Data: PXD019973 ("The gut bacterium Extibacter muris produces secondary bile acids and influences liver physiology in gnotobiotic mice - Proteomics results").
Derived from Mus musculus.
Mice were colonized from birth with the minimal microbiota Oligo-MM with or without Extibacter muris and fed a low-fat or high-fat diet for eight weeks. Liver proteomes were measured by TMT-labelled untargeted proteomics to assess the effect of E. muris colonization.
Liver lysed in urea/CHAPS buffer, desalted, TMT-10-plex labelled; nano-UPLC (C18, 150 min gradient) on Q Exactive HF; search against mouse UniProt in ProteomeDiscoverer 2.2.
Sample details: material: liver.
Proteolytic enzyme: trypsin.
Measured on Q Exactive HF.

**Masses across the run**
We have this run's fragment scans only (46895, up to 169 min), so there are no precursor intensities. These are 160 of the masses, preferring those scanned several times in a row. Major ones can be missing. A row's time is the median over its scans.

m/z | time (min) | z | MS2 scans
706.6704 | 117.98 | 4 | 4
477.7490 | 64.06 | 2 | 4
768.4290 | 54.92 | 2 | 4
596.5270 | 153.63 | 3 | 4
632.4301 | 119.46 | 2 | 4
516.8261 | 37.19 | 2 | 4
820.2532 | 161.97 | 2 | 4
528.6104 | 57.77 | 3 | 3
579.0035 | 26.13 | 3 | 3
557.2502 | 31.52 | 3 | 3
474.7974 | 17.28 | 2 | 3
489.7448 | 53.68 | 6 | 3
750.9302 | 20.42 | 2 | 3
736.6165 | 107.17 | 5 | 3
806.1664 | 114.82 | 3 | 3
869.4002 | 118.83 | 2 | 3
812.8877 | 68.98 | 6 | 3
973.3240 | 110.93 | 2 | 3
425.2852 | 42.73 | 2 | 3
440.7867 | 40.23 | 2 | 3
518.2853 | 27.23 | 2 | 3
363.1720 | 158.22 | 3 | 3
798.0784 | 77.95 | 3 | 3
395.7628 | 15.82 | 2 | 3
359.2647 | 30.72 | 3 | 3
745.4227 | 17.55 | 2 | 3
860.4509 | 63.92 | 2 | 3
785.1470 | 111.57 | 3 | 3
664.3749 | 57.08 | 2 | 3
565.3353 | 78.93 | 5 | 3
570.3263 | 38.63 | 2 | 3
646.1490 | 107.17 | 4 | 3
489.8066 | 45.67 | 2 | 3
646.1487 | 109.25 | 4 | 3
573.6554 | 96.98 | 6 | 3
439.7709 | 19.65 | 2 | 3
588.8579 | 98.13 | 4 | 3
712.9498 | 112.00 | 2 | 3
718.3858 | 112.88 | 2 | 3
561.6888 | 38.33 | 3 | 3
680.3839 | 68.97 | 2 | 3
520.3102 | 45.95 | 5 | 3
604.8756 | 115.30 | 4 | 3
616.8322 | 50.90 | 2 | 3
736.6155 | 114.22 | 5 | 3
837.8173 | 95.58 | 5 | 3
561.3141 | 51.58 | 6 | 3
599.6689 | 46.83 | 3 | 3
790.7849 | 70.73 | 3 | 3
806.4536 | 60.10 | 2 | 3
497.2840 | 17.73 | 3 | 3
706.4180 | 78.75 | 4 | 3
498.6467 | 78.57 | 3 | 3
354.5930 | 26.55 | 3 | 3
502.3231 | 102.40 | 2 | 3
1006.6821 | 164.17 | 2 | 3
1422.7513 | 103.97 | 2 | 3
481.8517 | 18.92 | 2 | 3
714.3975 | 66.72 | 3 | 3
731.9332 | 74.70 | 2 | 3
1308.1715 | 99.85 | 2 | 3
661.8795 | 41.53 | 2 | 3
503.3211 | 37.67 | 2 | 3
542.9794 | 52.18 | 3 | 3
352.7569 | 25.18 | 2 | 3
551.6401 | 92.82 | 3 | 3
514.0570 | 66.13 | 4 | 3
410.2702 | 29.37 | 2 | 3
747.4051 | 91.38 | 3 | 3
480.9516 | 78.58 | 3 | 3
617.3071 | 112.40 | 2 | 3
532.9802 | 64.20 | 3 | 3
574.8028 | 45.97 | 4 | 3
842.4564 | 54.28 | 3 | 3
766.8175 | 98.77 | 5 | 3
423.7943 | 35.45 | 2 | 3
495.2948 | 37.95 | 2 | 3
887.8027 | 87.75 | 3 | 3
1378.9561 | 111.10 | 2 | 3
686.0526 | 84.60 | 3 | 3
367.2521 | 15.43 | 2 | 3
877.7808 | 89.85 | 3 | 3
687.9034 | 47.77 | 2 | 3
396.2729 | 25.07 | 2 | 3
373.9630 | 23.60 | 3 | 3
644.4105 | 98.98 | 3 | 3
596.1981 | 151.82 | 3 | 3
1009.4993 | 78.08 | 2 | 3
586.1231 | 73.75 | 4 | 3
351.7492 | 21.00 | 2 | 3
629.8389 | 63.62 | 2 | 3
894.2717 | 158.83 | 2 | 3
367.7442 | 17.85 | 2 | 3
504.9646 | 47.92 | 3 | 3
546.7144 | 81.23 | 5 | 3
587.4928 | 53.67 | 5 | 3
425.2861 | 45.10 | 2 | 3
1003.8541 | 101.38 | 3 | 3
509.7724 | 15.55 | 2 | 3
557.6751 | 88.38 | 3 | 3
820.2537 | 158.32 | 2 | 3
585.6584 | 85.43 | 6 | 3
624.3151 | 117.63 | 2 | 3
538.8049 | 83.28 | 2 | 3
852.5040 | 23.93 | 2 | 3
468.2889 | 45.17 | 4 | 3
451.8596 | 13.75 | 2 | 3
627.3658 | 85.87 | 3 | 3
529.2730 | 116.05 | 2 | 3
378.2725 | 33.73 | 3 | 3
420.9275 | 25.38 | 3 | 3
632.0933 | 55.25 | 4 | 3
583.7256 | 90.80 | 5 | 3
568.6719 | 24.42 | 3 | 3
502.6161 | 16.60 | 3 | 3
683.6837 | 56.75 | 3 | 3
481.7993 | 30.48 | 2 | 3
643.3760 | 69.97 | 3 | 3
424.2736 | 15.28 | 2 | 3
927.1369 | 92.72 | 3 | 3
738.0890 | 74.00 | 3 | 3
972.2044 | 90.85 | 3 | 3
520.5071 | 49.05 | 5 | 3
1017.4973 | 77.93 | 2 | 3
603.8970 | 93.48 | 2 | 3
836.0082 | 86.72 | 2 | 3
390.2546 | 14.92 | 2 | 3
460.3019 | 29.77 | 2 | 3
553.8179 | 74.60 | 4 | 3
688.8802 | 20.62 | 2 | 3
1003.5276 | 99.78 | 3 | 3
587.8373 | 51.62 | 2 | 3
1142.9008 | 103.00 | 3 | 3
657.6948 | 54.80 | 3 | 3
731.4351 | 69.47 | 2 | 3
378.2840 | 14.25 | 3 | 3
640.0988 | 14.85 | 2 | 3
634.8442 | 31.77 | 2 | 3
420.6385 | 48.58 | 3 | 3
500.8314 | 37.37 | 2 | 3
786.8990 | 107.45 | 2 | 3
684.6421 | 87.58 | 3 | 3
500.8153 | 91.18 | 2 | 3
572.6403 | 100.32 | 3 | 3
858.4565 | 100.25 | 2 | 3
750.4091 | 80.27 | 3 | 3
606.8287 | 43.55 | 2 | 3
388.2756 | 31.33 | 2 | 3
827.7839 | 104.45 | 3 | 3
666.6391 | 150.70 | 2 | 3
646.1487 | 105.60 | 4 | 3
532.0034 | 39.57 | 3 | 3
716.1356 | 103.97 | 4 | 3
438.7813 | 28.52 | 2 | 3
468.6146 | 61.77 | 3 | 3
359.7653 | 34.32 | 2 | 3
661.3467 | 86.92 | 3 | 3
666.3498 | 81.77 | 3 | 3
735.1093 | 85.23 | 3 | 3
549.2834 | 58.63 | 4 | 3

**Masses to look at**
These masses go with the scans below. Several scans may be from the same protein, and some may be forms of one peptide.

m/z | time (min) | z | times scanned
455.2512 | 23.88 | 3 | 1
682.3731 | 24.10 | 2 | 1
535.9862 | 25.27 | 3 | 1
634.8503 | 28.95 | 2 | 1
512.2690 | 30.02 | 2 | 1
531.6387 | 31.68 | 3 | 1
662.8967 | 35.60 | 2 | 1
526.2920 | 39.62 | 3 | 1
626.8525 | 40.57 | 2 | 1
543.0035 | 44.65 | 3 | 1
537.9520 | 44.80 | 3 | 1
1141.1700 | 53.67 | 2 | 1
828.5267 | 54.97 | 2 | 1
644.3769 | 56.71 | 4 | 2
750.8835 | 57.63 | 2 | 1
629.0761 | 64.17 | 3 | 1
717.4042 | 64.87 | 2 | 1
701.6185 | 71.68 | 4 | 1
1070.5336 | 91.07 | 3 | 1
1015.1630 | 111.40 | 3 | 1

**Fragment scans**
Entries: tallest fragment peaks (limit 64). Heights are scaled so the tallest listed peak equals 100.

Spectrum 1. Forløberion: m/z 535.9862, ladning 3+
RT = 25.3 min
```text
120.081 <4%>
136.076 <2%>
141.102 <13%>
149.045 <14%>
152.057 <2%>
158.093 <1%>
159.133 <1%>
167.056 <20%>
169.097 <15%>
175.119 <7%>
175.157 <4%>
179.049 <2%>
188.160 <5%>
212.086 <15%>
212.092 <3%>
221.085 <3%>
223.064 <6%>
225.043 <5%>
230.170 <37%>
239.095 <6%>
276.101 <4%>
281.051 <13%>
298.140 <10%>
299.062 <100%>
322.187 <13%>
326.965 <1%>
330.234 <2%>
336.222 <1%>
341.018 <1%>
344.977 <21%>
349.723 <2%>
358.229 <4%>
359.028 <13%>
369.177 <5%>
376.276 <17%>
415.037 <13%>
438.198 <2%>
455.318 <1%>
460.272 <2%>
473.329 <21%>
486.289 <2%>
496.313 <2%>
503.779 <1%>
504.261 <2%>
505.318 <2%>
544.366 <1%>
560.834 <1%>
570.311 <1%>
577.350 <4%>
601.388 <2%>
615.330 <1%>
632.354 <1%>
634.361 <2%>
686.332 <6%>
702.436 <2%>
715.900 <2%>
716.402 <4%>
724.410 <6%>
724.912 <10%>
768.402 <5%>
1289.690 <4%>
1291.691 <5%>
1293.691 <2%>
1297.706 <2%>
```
Assignment: [TMT6plex]-QQEK[TMT6plex]EEK[TMT6plex] [very likely]
Protein: Proteasome activator complex subunit 1 (Psme1, P97371)
Explained peaks:
* 230.170 = tag ion
* 330.234 = a1
* 358.229 = b1
* 376.276 = y1
* 486.289 = b2
* 496.313 = y4²⁺
* 505.318 = y2
* 560.834 = y5²⁺
* 615.330 = b3
* 634.361 = y3

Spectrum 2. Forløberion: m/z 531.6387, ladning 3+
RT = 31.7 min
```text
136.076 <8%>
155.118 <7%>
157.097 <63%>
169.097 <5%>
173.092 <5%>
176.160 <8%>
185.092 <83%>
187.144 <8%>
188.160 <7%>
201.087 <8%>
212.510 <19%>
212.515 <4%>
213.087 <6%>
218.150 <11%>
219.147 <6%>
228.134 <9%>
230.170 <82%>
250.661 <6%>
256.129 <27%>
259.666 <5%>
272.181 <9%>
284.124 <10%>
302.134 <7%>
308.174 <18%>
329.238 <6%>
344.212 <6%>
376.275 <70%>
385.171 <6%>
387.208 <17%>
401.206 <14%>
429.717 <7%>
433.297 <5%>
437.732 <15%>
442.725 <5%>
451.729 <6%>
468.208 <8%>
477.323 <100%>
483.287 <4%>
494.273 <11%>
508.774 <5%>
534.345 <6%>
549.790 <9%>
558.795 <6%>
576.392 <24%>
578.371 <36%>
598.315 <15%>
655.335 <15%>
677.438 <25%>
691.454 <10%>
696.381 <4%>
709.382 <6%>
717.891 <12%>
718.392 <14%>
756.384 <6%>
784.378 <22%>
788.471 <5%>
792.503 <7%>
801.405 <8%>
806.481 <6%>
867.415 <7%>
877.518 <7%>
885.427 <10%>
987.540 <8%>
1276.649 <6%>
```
Assignment: [TMT6plex]-NRDGETLTTK[TMT6plex] [near certain]
Protein: Adrenodoxin, mitochondrial (Fdx1, P46656)
Explained peaks:
* 230.170 = tag ion
* 250.661 = b2²⁺
* 308.174 = b3²⁺
* 344.212 = b1
* 376.275 = y1
* 401.206 = b5²⁺
* 442.725 = b6-H2O²⁺
* 451.729 = b6²⁺
* 477.323 = y2
* 483.287 = b2-NH3
* 549.790 = b8-H2O²⁺
* 558.795 = b8²⁺
* 578.371 = y3
* 598.315 = b3-NH3
* 655.335 = b4-NH3
* 691.454 = y4
* 784.378 = b5-NH3
* 792.503 = y5
* 801.405 = b5
* 885.427 = b6-NH3

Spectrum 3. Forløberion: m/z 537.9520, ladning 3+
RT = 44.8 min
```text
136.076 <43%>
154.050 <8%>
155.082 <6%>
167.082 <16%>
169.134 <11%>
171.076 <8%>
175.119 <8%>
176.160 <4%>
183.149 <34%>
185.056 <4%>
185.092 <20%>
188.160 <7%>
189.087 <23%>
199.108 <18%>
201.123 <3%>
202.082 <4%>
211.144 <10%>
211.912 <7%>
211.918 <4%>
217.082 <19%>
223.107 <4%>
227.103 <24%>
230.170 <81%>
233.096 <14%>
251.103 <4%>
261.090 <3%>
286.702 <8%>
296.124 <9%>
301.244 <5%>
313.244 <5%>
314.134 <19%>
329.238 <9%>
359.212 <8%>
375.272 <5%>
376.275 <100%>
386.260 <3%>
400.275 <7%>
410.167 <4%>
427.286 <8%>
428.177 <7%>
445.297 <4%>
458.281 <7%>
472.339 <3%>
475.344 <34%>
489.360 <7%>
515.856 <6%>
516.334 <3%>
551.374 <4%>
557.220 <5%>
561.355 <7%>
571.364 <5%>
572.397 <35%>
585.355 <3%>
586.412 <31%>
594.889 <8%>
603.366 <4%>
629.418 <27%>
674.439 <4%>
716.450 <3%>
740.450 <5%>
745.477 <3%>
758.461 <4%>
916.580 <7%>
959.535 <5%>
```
Assignment: SEPIPESNEGPVK[TMT6plex] [near certain]
Protein: Protein disulfide-isomerase A3 (Pdia3, P27773)
Explained peaks:
* 189.087 = a2
* 217.082 = b2
* 230.170 = tag ion
* 286.702 = y3²⁺
* 296.124 = b3-H2O
* 314.134 = b3
* 376.275 = y1
* 428.177 = int. PESN
* 475.344 = y2
* 557.220 = int. PESNE
* 572.397 = y3
* 629.418 = y4
* 740.450 = y5-H2O
* 758.461 = y5
* 959.535 = y7

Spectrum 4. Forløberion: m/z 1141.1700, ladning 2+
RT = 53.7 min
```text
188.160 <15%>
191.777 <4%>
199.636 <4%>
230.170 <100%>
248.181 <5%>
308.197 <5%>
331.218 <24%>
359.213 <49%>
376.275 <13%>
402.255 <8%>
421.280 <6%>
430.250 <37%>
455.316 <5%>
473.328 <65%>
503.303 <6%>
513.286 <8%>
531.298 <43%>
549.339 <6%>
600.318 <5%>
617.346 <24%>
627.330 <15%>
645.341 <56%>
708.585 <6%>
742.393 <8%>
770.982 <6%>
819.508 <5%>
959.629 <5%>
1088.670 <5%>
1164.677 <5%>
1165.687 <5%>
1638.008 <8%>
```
Assignment: [TMT6plex]-EATNPPIIQEEK[TMT6plex]PK[TMT6plex] [near certain]
Protein: Protein disulfide-isomerase A3 (Pdia3, P27773)
Explained peaks:
* 230.170 = tag ion
* 308.197 = int. PPI
* 331.218 = a1
* 359.213 = b1
* 376.275 = y1
* 402.255 = a2
* 421.280 = int. PPII
* 430.250 = b2
* 455.316 = y2-H2O
* 473.328 = y2
* 503.303 = a3
* 513.286 = b3-H2O
* 531.298 = b3
* 549.339 = int. PPIIQ
* 617.346 = a4
* 627.330 = b4-H2O
* 645.341 = b4
* 742.393 = b5
* 959.629 = y4
* 1088.670 = y5

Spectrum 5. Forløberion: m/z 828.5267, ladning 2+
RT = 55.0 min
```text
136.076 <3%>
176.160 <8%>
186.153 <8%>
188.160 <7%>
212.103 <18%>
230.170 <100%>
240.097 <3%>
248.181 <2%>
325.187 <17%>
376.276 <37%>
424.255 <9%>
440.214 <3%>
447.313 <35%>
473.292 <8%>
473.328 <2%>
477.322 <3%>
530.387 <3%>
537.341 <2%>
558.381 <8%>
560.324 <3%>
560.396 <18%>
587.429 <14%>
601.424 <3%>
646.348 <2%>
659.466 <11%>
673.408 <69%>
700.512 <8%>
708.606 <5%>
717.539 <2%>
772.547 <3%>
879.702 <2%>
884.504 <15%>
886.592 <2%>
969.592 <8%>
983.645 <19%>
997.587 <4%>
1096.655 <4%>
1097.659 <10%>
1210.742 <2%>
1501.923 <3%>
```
Assignment: LSK[TMT6plex]DPNIVIAK[TMT6plex] [near certain]
Protein: Protein disulfide-isomerase A3 (Pdia3, P27773)
Explained peaks:
* 212.103 = int. PN
* 230.170 = tag ion
* 325.187 = int. PNI
* 376.276 = y1
* 424.255 = int. PNIV
* 440.214 = int. DPNI
* 447.313 = y2
* 473.292 = int. K[TMT6plex]D
* 530.387 = a3
* 537.341 = int. PNIVI
* 558.381 = b3
* 560.324 = int. SK[TMT6plex]D
* 560.396 = y3
* 659.466 = y4
* 673.408 = b4
* 772.547 = y5
* 884.504 = b6
* 886.592 = y6
* 969.592 = a7
* 983.645 = y7
* 997.587 = b7
* 1096.655 = b8

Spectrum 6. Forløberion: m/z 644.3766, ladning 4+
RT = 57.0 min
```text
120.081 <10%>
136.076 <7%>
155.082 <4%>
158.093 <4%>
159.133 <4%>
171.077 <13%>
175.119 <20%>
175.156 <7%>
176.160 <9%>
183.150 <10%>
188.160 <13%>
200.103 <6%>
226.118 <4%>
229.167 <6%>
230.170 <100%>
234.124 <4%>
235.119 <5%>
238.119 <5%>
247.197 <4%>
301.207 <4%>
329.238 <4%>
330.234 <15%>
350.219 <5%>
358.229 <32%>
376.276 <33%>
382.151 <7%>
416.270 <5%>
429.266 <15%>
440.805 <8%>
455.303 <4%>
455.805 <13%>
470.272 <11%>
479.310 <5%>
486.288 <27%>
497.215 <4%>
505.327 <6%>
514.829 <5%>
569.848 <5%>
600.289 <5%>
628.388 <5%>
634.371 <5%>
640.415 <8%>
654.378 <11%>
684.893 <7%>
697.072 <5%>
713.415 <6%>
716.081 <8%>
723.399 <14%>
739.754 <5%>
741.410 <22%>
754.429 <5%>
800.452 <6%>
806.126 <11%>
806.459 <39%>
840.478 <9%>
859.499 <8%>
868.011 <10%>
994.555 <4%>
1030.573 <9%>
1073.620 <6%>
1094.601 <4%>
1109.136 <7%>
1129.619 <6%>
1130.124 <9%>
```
Assignment: [TMT6plex]-QAGPASVPLRTEEEFK[TMT6plex]K[TMT6plex] [near certain]
Protein: Protein disulfide-isomerase A3 (Pdia3, P27773)
Explained peaks:
* 120.081 = imm. F
* 155.082 = int. GP
* 226.118 = int. AGP
* 230.170 = tag ion
* 330.234 = a1
* 358.229 = b1
* 376.276 = y1
* 429.266 = b2
* 440.805 = y3²⁺
* 486.288 = b3
* 505.327 = y4²⁺
* 569.848 = y5²⁺
* 634.371 = y6²⁺
* 654.378 = b5
* 684.893 = y7²⁺
* 697.072 = y14³⁺
* 713.415 = a6
* 716.081 = y15³⁺
* 723.399 = b6-H2O
* 739.754 = y16³⁺
* 741.410 = b6
* 754.429 = y8-NH3²⁺
* 840.478 = b7
* 859.499 = y10-NH3²⁺
* 868.011 = y10²⁺
* 1073.620 = y15²⁺
* 1109.136 = y16²⁺

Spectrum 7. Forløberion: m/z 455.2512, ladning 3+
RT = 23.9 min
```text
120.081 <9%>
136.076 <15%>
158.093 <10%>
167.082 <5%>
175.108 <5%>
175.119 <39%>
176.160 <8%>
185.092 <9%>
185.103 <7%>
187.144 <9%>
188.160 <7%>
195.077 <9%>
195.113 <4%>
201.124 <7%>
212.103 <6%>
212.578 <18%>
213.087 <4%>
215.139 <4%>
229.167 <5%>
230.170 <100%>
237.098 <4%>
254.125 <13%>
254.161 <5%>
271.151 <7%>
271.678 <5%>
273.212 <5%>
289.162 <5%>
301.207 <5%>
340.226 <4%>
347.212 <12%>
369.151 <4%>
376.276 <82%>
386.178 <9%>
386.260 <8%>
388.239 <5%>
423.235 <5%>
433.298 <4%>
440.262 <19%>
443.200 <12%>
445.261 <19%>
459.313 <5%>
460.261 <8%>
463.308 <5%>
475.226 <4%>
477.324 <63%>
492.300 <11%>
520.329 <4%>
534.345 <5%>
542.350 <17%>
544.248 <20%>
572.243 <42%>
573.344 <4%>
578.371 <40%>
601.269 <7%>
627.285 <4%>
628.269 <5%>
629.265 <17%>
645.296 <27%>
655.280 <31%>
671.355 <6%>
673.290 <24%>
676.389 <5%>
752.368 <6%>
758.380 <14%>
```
Relative to scan 2, the neutral mass is about 229.16 Da lighter. The peaks in common include scan 2's y1, y2 and y3. Moved by the same mass: that scan's b5 to 572.243.
Assignment: NRDGETLTTK[TMT6plex] [near certain]
Protein: Adrenodoxin, mitochondrial (Fdx1, P46656)
Explained peaks:
* 230.170 = tag ion
* 254.125 = b2-NH3
* 271.151 = b2
* 369.151 = b3-NH3
* 376.276 = y1
* 386.178 = b3
* 388.239 = y5-NH3²⁺
* 443.200 = b4
* 459.313 = y2-H2O
* 477.324 = y2
* 544.248 = a5
* 572.243 = b5
* 578.371 = y3
* 645.296 = a6
* 655.280 = b6-H2O
* 673.290 = b6

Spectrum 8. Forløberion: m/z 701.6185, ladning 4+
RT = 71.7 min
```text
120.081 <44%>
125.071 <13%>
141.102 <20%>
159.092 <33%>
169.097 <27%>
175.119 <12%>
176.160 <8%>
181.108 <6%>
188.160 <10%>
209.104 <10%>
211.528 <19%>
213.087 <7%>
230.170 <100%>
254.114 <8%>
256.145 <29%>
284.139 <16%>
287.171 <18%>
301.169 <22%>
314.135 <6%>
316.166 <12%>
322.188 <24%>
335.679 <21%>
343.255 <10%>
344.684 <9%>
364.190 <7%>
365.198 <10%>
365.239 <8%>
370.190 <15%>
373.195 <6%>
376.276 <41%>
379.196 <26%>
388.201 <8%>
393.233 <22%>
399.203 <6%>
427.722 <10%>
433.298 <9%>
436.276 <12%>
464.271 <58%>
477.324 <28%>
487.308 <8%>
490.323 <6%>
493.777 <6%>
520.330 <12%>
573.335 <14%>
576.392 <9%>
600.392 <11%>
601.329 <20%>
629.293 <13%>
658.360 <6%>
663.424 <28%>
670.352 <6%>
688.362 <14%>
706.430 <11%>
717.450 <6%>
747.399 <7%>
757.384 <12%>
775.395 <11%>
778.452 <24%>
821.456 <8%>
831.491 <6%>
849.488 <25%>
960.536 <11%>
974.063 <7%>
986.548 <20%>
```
Assignment: [TMT6plex]-YAHSSPWPAFTETIHADSVTK[TMT6plex] [near certain]
Protein: Methionine-R-sulfoxide reductase B1 (Msrb1, B2RUH3)
Explained peaks:
* 120.081 = imm. F
* 141.102 = int. PA-CO
* 159.092 = imm. W
* 169.097 = int. PA
* 181.108 = int. AH-CO
* 209.104 = int. AH
* 230.170 = tag ion
* 256.145 = int. PW-CO
* 284.139 = int. PW
* 301.169 = b3²⁺
* 316.166 = int. PAF
* 322.188 = int. IHA
* 335.679 = b4-H2O²⁺
* 344.684 = b4²⁺
* 365.239 = a1
* 376.276 = y1
* 379.196 = b5-H2O²⁺
* 388.201 = b5²⁺
* 393.233 = b1
* 427.722 = b6-H2O²⁺
* 436.276 = a2
* 464.271 = b2
* 477.324 = y2
* 493.777 = y7²⁺
* 573.335 = a3
* 576.392 = y3
* 601.329 = b3
* 663.424 = y4
* 670.352 = b4-H2O
* 688.362 = b4
* 747.399 = a5
* 757.384 = b5-H2O
* 775.395 = b5
* 778.452 = y5
* 849.488 = y6
* 986.548 = y7

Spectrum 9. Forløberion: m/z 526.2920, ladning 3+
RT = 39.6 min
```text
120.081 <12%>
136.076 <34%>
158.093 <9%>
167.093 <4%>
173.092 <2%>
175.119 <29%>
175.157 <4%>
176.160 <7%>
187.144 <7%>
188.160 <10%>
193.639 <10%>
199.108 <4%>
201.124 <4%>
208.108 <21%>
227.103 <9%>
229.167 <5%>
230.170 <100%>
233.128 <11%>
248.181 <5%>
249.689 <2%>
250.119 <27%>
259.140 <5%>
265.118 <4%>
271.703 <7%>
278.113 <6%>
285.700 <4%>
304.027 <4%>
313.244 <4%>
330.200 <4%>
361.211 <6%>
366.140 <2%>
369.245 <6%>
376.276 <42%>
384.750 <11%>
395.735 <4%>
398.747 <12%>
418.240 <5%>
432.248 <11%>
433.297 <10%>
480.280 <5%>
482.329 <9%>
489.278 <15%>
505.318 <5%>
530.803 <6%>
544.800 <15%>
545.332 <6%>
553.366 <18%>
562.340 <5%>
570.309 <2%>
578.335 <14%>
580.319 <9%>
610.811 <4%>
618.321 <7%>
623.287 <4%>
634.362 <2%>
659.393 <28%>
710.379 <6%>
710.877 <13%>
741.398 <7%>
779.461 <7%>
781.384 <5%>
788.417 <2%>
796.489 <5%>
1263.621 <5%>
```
Assignment: [TMT6plex]-RLAPEYEAAATR [near certain]
Protein: Protein disulfide-isomerase A3 (Pdia3, P27773)
Explained peaks:
* 136.076 = imm. Y
* 158.093 = y1-NH3
* 175.119 = y1
* 193.639 = b1²⁺
* 230.170 = tag ion
* 259.140 = y2-NH3
* 285.700 = b3²⁺
* 398.747 = b5²⁺
* 418.240 = y4
* 480.280 = b6²⁺
* 482.329 = b2-NH3
* 489.278 = y5
* 544.800 = b7²⁺
* 553.366 = b3-NH3
* 580.319 = b8²⁺
* 618.321 = y6
* 779.461 = b5-NH3
* 781.384 = y7
* 796.489 = b5

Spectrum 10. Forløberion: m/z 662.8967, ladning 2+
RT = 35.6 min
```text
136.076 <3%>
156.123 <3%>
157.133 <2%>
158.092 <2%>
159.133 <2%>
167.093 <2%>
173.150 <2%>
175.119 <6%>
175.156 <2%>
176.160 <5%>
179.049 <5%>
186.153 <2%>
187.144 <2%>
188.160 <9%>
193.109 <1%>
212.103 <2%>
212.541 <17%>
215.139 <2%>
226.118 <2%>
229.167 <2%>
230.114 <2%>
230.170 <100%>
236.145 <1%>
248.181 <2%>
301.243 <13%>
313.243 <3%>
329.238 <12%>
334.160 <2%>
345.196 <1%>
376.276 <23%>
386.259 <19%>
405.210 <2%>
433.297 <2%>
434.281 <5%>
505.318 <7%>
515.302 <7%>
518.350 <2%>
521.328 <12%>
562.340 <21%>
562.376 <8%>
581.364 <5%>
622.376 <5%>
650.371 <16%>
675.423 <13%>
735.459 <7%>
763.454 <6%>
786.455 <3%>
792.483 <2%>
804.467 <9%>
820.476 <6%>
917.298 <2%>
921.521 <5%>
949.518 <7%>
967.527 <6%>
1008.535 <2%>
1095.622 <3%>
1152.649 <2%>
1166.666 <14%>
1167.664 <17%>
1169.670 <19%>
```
Assignment: YK[TMT6plex]ELGEK[TMT6plex] [near certain]
Protein: Protein disulfide-isomerase A3 (Pdia3, P27773)
Explained peaks:
* 136.076 = imm. Y
* 230.170 = tag ion
* 376.276 = y1
* 505.318 = y2
* 521.328 = b2
* 562.340 = y3
* 581.364 = y6²⁺
* 622.376 = a3
* 650.371 = b3
* 675.423 = y4
* 735.459 = a4
* 763.454 = b4
* 786.455 = y5-H2O
* 792.483 = a5
* 804.467 = y5
* 820.476 = b5
* 921.521 = a6
* 949.518 = b6

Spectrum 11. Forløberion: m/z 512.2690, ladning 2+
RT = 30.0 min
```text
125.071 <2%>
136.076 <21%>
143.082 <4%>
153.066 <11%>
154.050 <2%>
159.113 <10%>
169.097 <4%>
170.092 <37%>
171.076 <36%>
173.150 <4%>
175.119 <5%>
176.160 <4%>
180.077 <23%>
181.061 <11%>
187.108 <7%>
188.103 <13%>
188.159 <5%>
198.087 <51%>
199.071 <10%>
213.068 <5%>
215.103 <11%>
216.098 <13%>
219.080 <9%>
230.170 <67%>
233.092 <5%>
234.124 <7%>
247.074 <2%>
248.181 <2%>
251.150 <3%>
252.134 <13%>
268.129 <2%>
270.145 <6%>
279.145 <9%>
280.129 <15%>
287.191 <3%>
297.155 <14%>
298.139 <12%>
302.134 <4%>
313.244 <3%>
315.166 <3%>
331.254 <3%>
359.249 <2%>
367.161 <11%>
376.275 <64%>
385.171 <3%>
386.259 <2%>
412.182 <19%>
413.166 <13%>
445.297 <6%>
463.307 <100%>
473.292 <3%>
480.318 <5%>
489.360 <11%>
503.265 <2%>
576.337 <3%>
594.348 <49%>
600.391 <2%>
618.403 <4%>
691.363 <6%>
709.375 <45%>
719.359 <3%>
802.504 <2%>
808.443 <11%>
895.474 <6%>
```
Assignment: QSVDMSK[TMT6plex] [near certain]
Protein: Adrenodoxin, mitochondrial (Fdx1, P46656)
Explained peaks:
* 159.113 = int. SV-CO
* 169.097 = int. SV-H2O
* 187.108 = int. SV
* 188.103 = a2
* 198.087 = b2-H2O
* 199.071 = b2-NH3
* 215.103 = int. VD
* 216.098 = b2
* 219.080 = int. MS
* 230.170 = tag ion
* 247.074 = int. DM
* 297.155 = b3-H2O
* 298.139 = b3-NH3
* 302.134 = int. SVD
* 315.166 = b3
* 359.249 = y1-NH3
* 376.275 = y1
* 412.182 = b4-H2O
* 413.166 = b4-NH3
* 445.297 = y2-H2O
* 463.307 = y2
* 503.265 = prec-H2O²⁺
* 576.337 = y3-H2O
* 594.348 = y3
* 691.363 = y4-H2O
* 709.375 = y4
* 808.443 = y5
* 895.474 = y6

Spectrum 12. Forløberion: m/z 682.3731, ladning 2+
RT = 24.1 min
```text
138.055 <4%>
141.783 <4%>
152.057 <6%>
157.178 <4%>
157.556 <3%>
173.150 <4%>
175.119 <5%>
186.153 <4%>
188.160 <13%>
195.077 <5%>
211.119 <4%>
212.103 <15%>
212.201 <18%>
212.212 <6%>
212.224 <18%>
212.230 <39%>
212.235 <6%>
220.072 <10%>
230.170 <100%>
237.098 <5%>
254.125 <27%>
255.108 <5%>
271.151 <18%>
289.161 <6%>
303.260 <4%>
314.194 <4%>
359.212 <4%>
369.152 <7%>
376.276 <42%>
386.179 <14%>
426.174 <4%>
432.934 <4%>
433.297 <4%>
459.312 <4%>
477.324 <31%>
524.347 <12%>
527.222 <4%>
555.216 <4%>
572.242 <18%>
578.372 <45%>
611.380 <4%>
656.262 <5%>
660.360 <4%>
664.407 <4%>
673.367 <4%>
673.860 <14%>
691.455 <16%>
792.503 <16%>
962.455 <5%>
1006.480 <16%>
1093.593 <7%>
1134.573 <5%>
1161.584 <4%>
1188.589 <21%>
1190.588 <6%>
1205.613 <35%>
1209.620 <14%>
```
Same neutral mass as scan 7, in a different charge state and at about the same time. Recurring here: that scan's b2, b3, b5, y1, y2 and y3.
Assignment: NRDGETLTTK[TMT6plex] [near certain]
Protein: Adrenodoxin, mitochondrial (Fdx1, P46656)
Explained peaks:
* 230.170 = tag ion
* 254.125 = b2-NH3
* 271.151 = b2
* 369.152 = b3-NH3
* 376.276 = y1
* 386.179 = b3
* 426.174 = b4-NH3
* 459.312 = y2-H2O
* 477.324 = y2
* 555.216 = b5-NH3
* 572.242 = b5
* 578.372 = y3
* 656.262 = b6-NH3
* 673.367 = prec-H2O²⁺
* 673.860 = prec-NH3²⁺
* 691.455 = y4
* 792.503 = y5
* 1093.593 = y8

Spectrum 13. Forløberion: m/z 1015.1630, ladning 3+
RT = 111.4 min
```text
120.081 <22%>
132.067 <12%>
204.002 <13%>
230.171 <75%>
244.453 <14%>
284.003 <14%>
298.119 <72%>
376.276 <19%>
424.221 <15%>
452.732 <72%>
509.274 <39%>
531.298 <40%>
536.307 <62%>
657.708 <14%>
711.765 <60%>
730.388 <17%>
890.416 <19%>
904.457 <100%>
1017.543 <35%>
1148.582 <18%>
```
Assignment: [TMT6plex]-VSDTGSAGLMLVEFFAPW[Oxidation]C[Carbamidomethyl]GHC[Carbamidomethyl]K[TMT6plex] [toss-up]; else [TMT6plex]-VSDTGSAGLM[Oxidation]LVEFFAPWC[Carbamidomethyl]GHC[Carbamidomethyl]K[TMT6plex] [long shot]; else [TMT6plex]-VSDTGSAGLMLVEFFAP[Oxidation]WC[Carbamidomethyl]GHC[Carbamidomethyl]K[TMT6plex] [long shot]
Protein: Protein disulfide-isomerase A3 (Pdia3, P27773)
Explained peaks, taking the likeliest candidate:
* 120.081 = imm. F
* 230.171 = tag ion
* 376.276 = y1
* 531.298 = b3
* 536.307 = y2
* 730.388 = y4
* 890.416 = y5
* 904.457 = b8
* 1017.543 = b9
* 1148.582 = b10

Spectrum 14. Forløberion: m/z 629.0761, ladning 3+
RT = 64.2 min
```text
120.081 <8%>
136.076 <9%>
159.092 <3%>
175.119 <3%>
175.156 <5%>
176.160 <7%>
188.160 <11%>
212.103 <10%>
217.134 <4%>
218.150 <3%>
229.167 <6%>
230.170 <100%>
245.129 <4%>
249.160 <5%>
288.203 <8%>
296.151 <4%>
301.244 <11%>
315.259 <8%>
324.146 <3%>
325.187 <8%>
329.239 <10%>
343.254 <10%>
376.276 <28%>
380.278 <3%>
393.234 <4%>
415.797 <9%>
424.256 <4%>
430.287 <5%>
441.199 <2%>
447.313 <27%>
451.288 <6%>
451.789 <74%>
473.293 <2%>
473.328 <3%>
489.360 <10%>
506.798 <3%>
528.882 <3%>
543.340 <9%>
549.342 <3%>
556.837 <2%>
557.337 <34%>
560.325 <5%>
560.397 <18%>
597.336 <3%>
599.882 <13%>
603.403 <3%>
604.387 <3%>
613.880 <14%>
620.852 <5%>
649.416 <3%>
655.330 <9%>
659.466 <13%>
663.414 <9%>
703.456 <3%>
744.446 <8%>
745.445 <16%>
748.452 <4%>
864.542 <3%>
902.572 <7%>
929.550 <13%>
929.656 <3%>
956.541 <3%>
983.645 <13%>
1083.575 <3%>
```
Relative to scan 5, the neutral mass is about 229.17 Da heavier. Recurring here: scan 5's y1, y2, y3, y4 and y7. Shifted by that mass: scan 5's b4 to 902.572.
Assignment: [TMT6plex]-LSK[TMT6plex]DPNIVIAK[TMT6plex] [near certain]
Protein: Protein disulfide-isomerase A3 (Pdia3, P27773)
Explained peaks:
* 212.103 = int. PN
* 230.170 = tag ion
* 315.259 = a1
* 325.187 = int. PNI
* 343.254 = b1
* 376.276 = y1
* 424.256 = int. PNIV
* 430.287 = b2
* 447.313 = y2
* 451.789 = b4²⁺
* 473.293 = int. K[TMT6plex]D
* 557.337 = b6²⁺
* 560.325 = int. SK[TMT6plex]D
* 560.397 = y3
* 613.880 = b7²⁺
* 659.466 = y4
* 663.414 = b8²⁺
* 902.572 = b4
* 983.645 = y7

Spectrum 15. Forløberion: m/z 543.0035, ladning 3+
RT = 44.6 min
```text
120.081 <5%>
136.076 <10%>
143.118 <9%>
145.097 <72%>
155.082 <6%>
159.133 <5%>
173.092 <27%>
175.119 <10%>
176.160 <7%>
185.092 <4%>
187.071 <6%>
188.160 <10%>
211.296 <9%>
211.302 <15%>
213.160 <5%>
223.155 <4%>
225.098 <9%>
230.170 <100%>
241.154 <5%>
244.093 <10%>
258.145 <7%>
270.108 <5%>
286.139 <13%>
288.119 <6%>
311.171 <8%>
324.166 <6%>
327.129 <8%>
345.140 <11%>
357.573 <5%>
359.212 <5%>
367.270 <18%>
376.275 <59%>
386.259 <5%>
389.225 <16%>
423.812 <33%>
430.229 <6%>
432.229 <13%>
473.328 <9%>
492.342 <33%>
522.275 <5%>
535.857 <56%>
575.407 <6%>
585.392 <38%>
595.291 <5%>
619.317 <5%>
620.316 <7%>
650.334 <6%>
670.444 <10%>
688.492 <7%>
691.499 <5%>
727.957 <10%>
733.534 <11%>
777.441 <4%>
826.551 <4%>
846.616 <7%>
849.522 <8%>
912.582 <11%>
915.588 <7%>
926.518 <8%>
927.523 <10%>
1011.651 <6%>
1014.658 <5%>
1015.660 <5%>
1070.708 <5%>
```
Assignment: TADGIVSHLK[TMT6plex]K[TMT6plex] [near certain]
Protein: Protein disulfide-isomerase A3 (Pdia3, P27773)
Explained peaks:
* 145.097 = a2
* 155.082 = b2-H2O
* 173.092 = b2
* 187.071 = int. AD
* 213.160 = int. IV
* 225.098 = int. SH
* 230.170 = tag ion
* 244.093 = int. ADG
* 270.108 = b3-H2O
* 286.139 = int. DGI
* 288.119 = b3
* 324.166 = int. VSH
* 327.129 = b4-H2O
* 345.140 = b4
* 367.270 = y2²⁺
* 376.275 = y1
* 423.812 = y3²⁺
* 492.342 = y4²⁺
* 535.857 = y5²⁺
* 585.392 = y6²⁺
* 670.444 = y8²⁺
* 727.957 = y9²⁺
* 733.534 = y2
* 846.616 = y3
* 1070.708 = y5

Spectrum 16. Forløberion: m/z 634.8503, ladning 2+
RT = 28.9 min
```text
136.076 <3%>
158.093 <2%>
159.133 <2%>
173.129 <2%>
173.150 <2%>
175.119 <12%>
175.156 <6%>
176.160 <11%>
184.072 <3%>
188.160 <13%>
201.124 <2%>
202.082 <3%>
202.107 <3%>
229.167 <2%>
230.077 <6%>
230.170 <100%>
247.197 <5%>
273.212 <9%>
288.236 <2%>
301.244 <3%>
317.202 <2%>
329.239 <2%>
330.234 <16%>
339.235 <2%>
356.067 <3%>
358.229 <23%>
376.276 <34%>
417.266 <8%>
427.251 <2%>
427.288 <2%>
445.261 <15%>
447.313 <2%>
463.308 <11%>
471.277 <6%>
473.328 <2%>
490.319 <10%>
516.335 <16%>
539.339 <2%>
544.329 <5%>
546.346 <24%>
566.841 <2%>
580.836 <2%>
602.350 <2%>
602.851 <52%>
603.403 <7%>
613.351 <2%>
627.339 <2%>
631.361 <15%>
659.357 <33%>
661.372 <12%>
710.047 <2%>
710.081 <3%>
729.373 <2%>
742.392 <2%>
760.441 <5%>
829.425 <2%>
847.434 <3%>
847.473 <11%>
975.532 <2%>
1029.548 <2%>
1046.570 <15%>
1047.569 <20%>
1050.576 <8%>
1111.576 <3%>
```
Assignment: [TMT6plex]-QSVDM[Oxidation]SK[TMT6plex] [near certain]
Protein: Adrenodoxin, mitochondrial (Fdx1, P46656)
Explained peaks:
* 230.170 = tag ion
* 330.234 = a1
* 358.229 = b1
* 376.276 = y1
* 417.266 = a2
* 427.251 = b2-H2O
* 445.261 = b2
* 463.308 = y2
* 516.335 = a3
* 544.329 = b3
* 546.346 = y3-CH4SO
* 602.851 = prec-CH4SO²⁺
* 631.361 = a4
* 659.357 = b4
* 661.372 = y4-CH4SO
* 742.392 = b5-CH4SO
* 760.441 = y5-CH4SO
* 829.425 = b6-CH4SO
* 847.473 = y6-CH4SO

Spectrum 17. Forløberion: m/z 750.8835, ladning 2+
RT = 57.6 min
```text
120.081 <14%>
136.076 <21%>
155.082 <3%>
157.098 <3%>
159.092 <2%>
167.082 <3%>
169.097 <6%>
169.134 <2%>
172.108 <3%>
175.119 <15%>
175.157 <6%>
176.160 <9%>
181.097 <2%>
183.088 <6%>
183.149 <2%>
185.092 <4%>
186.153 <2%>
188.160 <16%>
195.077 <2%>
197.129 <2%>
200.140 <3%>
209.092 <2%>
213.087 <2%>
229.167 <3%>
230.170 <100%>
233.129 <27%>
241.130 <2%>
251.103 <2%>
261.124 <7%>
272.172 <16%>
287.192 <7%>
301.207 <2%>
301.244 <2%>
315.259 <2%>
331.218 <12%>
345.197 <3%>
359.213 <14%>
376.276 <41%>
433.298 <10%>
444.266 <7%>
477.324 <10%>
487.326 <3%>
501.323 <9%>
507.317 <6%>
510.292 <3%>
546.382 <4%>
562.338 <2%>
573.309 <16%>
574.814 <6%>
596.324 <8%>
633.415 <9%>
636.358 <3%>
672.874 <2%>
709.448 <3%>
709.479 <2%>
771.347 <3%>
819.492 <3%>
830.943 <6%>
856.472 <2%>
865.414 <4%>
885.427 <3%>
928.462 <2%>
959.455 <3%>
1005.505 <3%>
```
Assignment: [TMT6plex]-EVDYEEMK[TMT6plex] [toss-up]
Protein: Desmoglein-2 (Dsg2, O55111), if the peptide is right
Explained peaks:
* 136.076 = imm. Y
* 230.170 = tag ion
* 331.218 = a1
* 359.213 = b1
* 376.276 = y1
* 507.317 = y2
* 573.309 = b3
* 636.358 = y3
* 865.414 = b5
* 928.462 = y5

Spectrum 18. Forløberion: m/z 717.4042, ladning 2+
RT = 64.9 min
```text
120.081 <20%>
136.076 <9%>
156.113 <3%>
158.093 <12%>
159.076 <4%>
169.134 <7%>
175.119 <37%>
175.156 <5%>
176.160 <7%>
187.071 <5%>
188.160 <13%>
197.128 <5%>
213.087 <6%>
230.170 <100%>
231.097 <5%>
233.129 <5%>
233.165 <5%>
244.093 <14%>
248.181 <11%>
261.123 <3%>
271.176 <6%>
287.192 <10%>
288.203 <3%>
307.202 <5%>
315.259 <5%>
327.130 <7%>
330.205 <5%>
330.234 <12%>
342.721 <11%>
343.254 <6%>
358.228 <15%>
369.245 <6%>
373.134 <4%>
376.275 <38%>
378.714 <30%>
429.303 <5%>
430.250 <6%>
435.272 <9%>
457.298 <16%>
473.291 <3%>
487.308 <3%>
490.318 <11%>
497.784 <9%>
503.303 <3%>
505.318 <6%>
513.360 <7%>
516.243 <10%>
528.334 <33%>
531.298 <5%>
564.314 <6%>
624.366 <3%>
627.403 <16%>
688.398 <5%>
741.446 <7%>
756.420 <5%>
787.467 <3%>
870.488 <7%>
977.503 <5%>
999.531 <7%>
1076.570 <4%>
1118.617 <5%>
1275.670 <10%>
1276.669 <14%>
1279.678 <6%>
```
Assignment: [TMT6plex]-GAVAVNEEFLR [near certain]
Protein: Desmoglein-2 (Dsg2, O55111)
Explained peaks:
* 120.081 = imm. F
* 158.093 = y1-NH3
* 175.119 = y1
* 230.170 = tag ion
* 271.176 = y2-NH3
* 287.192 = b1
* 288.203 = y2
* 330.234 = a2
* 358.228 = b2
* 373.134 = int. NEE
* 429.303 = a3
* 435.272 = y3
* 457.298 = b3
* 528.334 = b4
* 564.314 = y4
* 627.403 = b5
* 741.446 = b6
* 870.488 = b7
* 977.503 = y8
* 999.531 = b8
* 1076.570 = y9

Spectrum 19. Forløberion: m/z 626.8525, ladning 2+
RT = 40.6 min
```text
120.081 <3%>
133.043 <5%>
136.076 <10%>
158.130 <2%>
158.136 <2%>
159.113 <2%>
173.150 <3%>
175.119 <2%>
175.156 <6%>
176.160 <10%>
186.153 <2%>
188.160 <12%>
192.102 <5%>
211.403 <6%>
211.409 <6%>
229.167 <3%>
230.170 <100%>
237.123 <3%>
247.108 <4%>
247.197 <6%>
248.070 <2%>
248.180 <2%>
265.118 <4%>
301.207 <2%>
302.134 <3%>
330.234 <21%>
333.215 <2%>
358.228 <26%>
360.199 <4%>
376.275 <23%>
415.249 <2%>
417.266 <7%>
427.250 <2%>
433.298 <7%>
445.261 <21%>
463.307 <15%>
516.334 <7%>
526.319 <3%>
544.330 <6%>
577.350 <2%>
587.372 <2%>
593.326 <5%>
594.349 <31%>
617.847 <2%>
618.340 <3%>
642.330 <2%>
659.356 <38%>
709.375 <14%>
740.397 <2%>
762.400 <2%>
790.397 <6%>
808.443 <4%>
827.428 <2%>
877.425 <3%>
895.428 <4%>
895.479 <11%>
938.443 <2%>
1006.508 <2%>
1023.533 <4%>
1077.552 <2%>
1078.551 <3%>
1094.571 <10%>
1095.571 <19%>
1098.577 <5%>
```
Compared with scan 11, the neutral mass is about 229.17 Da heavier. Recurring here: scan 11's y1, y2, y3, y4, y5 and y6. Shifted by that mass: scan 11's b2 to 445.261, b3 to 544.330.
Assignment: [TMT6plex]-QSVDMSK[TMT6plex] [near certain]
Protein: Adrenodoxin, mitochondrial (Fdx1, P46656)
Explained peaks:
* 230.170 = tag ion
* 302.134 = int. SVD
* 330.234 = a1
* 358.228 = b1
* 376.275 = y1
* 417.266 = a2
* 427.250 = b2-H2O
* 445.261 = b2
* 463.307 = y2
* 516.334 = a3
* 526.319 = b3-H2O
* 544.330 = b3
* 594.349 = y3
* 617.847 = prec-H2O²⁺
* 618.340 = prec-NH3²⁺
* 642.330 = b4-NH3
* 659.356 = b4
* 709.375 = y4
* 762.400 = a5
* 790.397 = b5
* 808.443 = y5
* 877.425 = b6
* 895.479 = y6

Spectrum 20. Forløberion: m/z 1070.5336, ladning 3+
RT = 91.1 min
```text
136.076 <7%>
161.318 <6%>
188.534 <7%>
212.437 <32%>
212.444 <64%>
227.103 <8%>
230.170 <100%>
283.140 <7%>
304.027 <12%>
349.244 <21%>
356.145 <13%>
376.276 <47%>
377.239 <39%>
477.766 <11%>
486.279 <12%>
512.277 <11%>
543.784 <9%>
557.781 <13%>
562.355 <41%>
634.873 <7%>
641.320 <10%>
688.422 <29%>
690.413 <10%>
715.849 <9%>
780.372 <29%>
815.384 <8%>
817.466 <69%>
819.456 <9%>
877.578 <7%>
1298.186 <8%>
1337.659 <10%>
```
Assignment: [TMT6plex]-FPTLEHC[Carbamidomethyl]TTGGESLLPEEYEQWK[TMT6plex] [near certain]
Protein: Acyl-coenzyme A synthetase ACSM1, mitochondrial (Acsm1, Q91VA0)
Explained peaks:
* 136.076 = imm. Y
* 227.103 = int. PE
* 230.170 = tag ion
* 349.244 = a1
* 356.145 = int. PEE
* 376.276 = y1
* 377.239 = b1
* 477.766 = b6²⁺
* 557.781 = b7²⁺
* 562.355 = y2
* 688.422 = b4
* 690.413 = y3
* 715.849 = b11²⁺
* 780.372 = b12²⁺
* 817.466 = b5
* 819.456 = y4
* 1337.659 = y8

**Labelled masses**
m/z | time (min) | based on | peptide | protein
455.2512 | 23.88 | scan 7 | NRDGETLTTK[TMT6plex] | Fdx1
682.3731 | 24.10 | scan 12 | NRDGETLTTK[TMT6plex] | Fdx1
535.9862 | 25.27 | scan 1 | [TMT6plex]-QQEK[TMT6plex]EEK[TMT6plex] | Psme1
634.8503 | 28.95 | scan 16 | [TMT6plex]-QSVDM[Oxidation]SK[TMT6plex] | Fdx1
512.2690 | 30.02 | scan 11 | QSVDMSK[TMT6plex] | Fdx1
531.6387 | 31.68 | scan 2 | [TMT6plex]-NRDGETLTTK[TMT6plex] | Fdx1
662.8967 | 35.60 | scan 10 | YK[TMT6plex]ELGEK[TMT6plex] | Pdia3
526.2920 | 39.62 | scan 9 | [TMT6plex]-RLAPEYEAAATR | Pdia3
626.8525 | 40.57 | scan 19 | [TMT6plex]-QSVDMSK[TMT6plex] | Fdx1
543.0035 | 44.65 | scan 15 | TADGIVSHLK[TMT6plex]K[TMT6plex] | Pdia3
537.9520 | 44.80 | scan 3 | SEPIPESNEGPVK[TMT6plex] | Pdia3
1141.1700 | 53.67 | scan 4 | [TMT6plex]-EATNPPIIQEEK[TMT6plex]PK[TMT6plex] | Pdia3
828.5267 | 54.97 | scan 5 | LSK[TMT6plex]DPNIVIAK[TMT6plex] | Pdia3
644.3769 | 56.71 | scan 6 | [TMT6plex]-QAGPASVPLRTEEEFK[TMT6plex]K[TMT6plex] | Pdia3
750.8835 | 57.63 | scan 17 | [TMT6plex]-EVDYEEMK[TMT6plex] (uncertain) | Dsg2, if the peptide is right
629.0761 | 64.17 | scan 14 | [TMT6plex]-LSK[TMT6plex]DPNIVIAK[TMT6plex] | Pdia3
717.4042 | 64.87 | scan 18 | [TMT6plex]-GAVAVNEEFLR | Dsg2
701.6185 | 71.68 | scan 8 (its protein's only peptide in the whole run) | [TMT6plex]-YAHSSPWPAFTETIHADSVTK[TMT6plex] | Msrb1 (rests on one peptide)
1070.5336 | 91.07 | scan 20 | [TMT6plex]-FPTLEHC[Carbamidomethyl]TTGGESLLPEEYEQWK[TMT6plex] | Acsm1
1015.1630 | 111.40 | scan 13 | [TMT6plex]-VSDTGSAGLMLVEFFAPW[Oxidation]C[Carbamidomethyl]GHC[Carbamidomethyl]K[TMT6plex] (site uncertain) | Pdia3

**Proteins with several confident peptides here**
- Scans 2, 7, 11, 12, 16 and 19: 2 peptides of Adrenodoxin, mitochondrial (Fdx1, P46656). These scans cover residues 77-86 and 180-186 of its 188 residues.
- Scans 3, 4, 5, 6, 9, 10, 13, 14 and 15: 8 peptides of Protein disulfide-isomerase A3 (Pdia3, P27773). These scans cover residues 39-73, 120-147, 367-379, 416-433 and 483-496 of its 505 residues.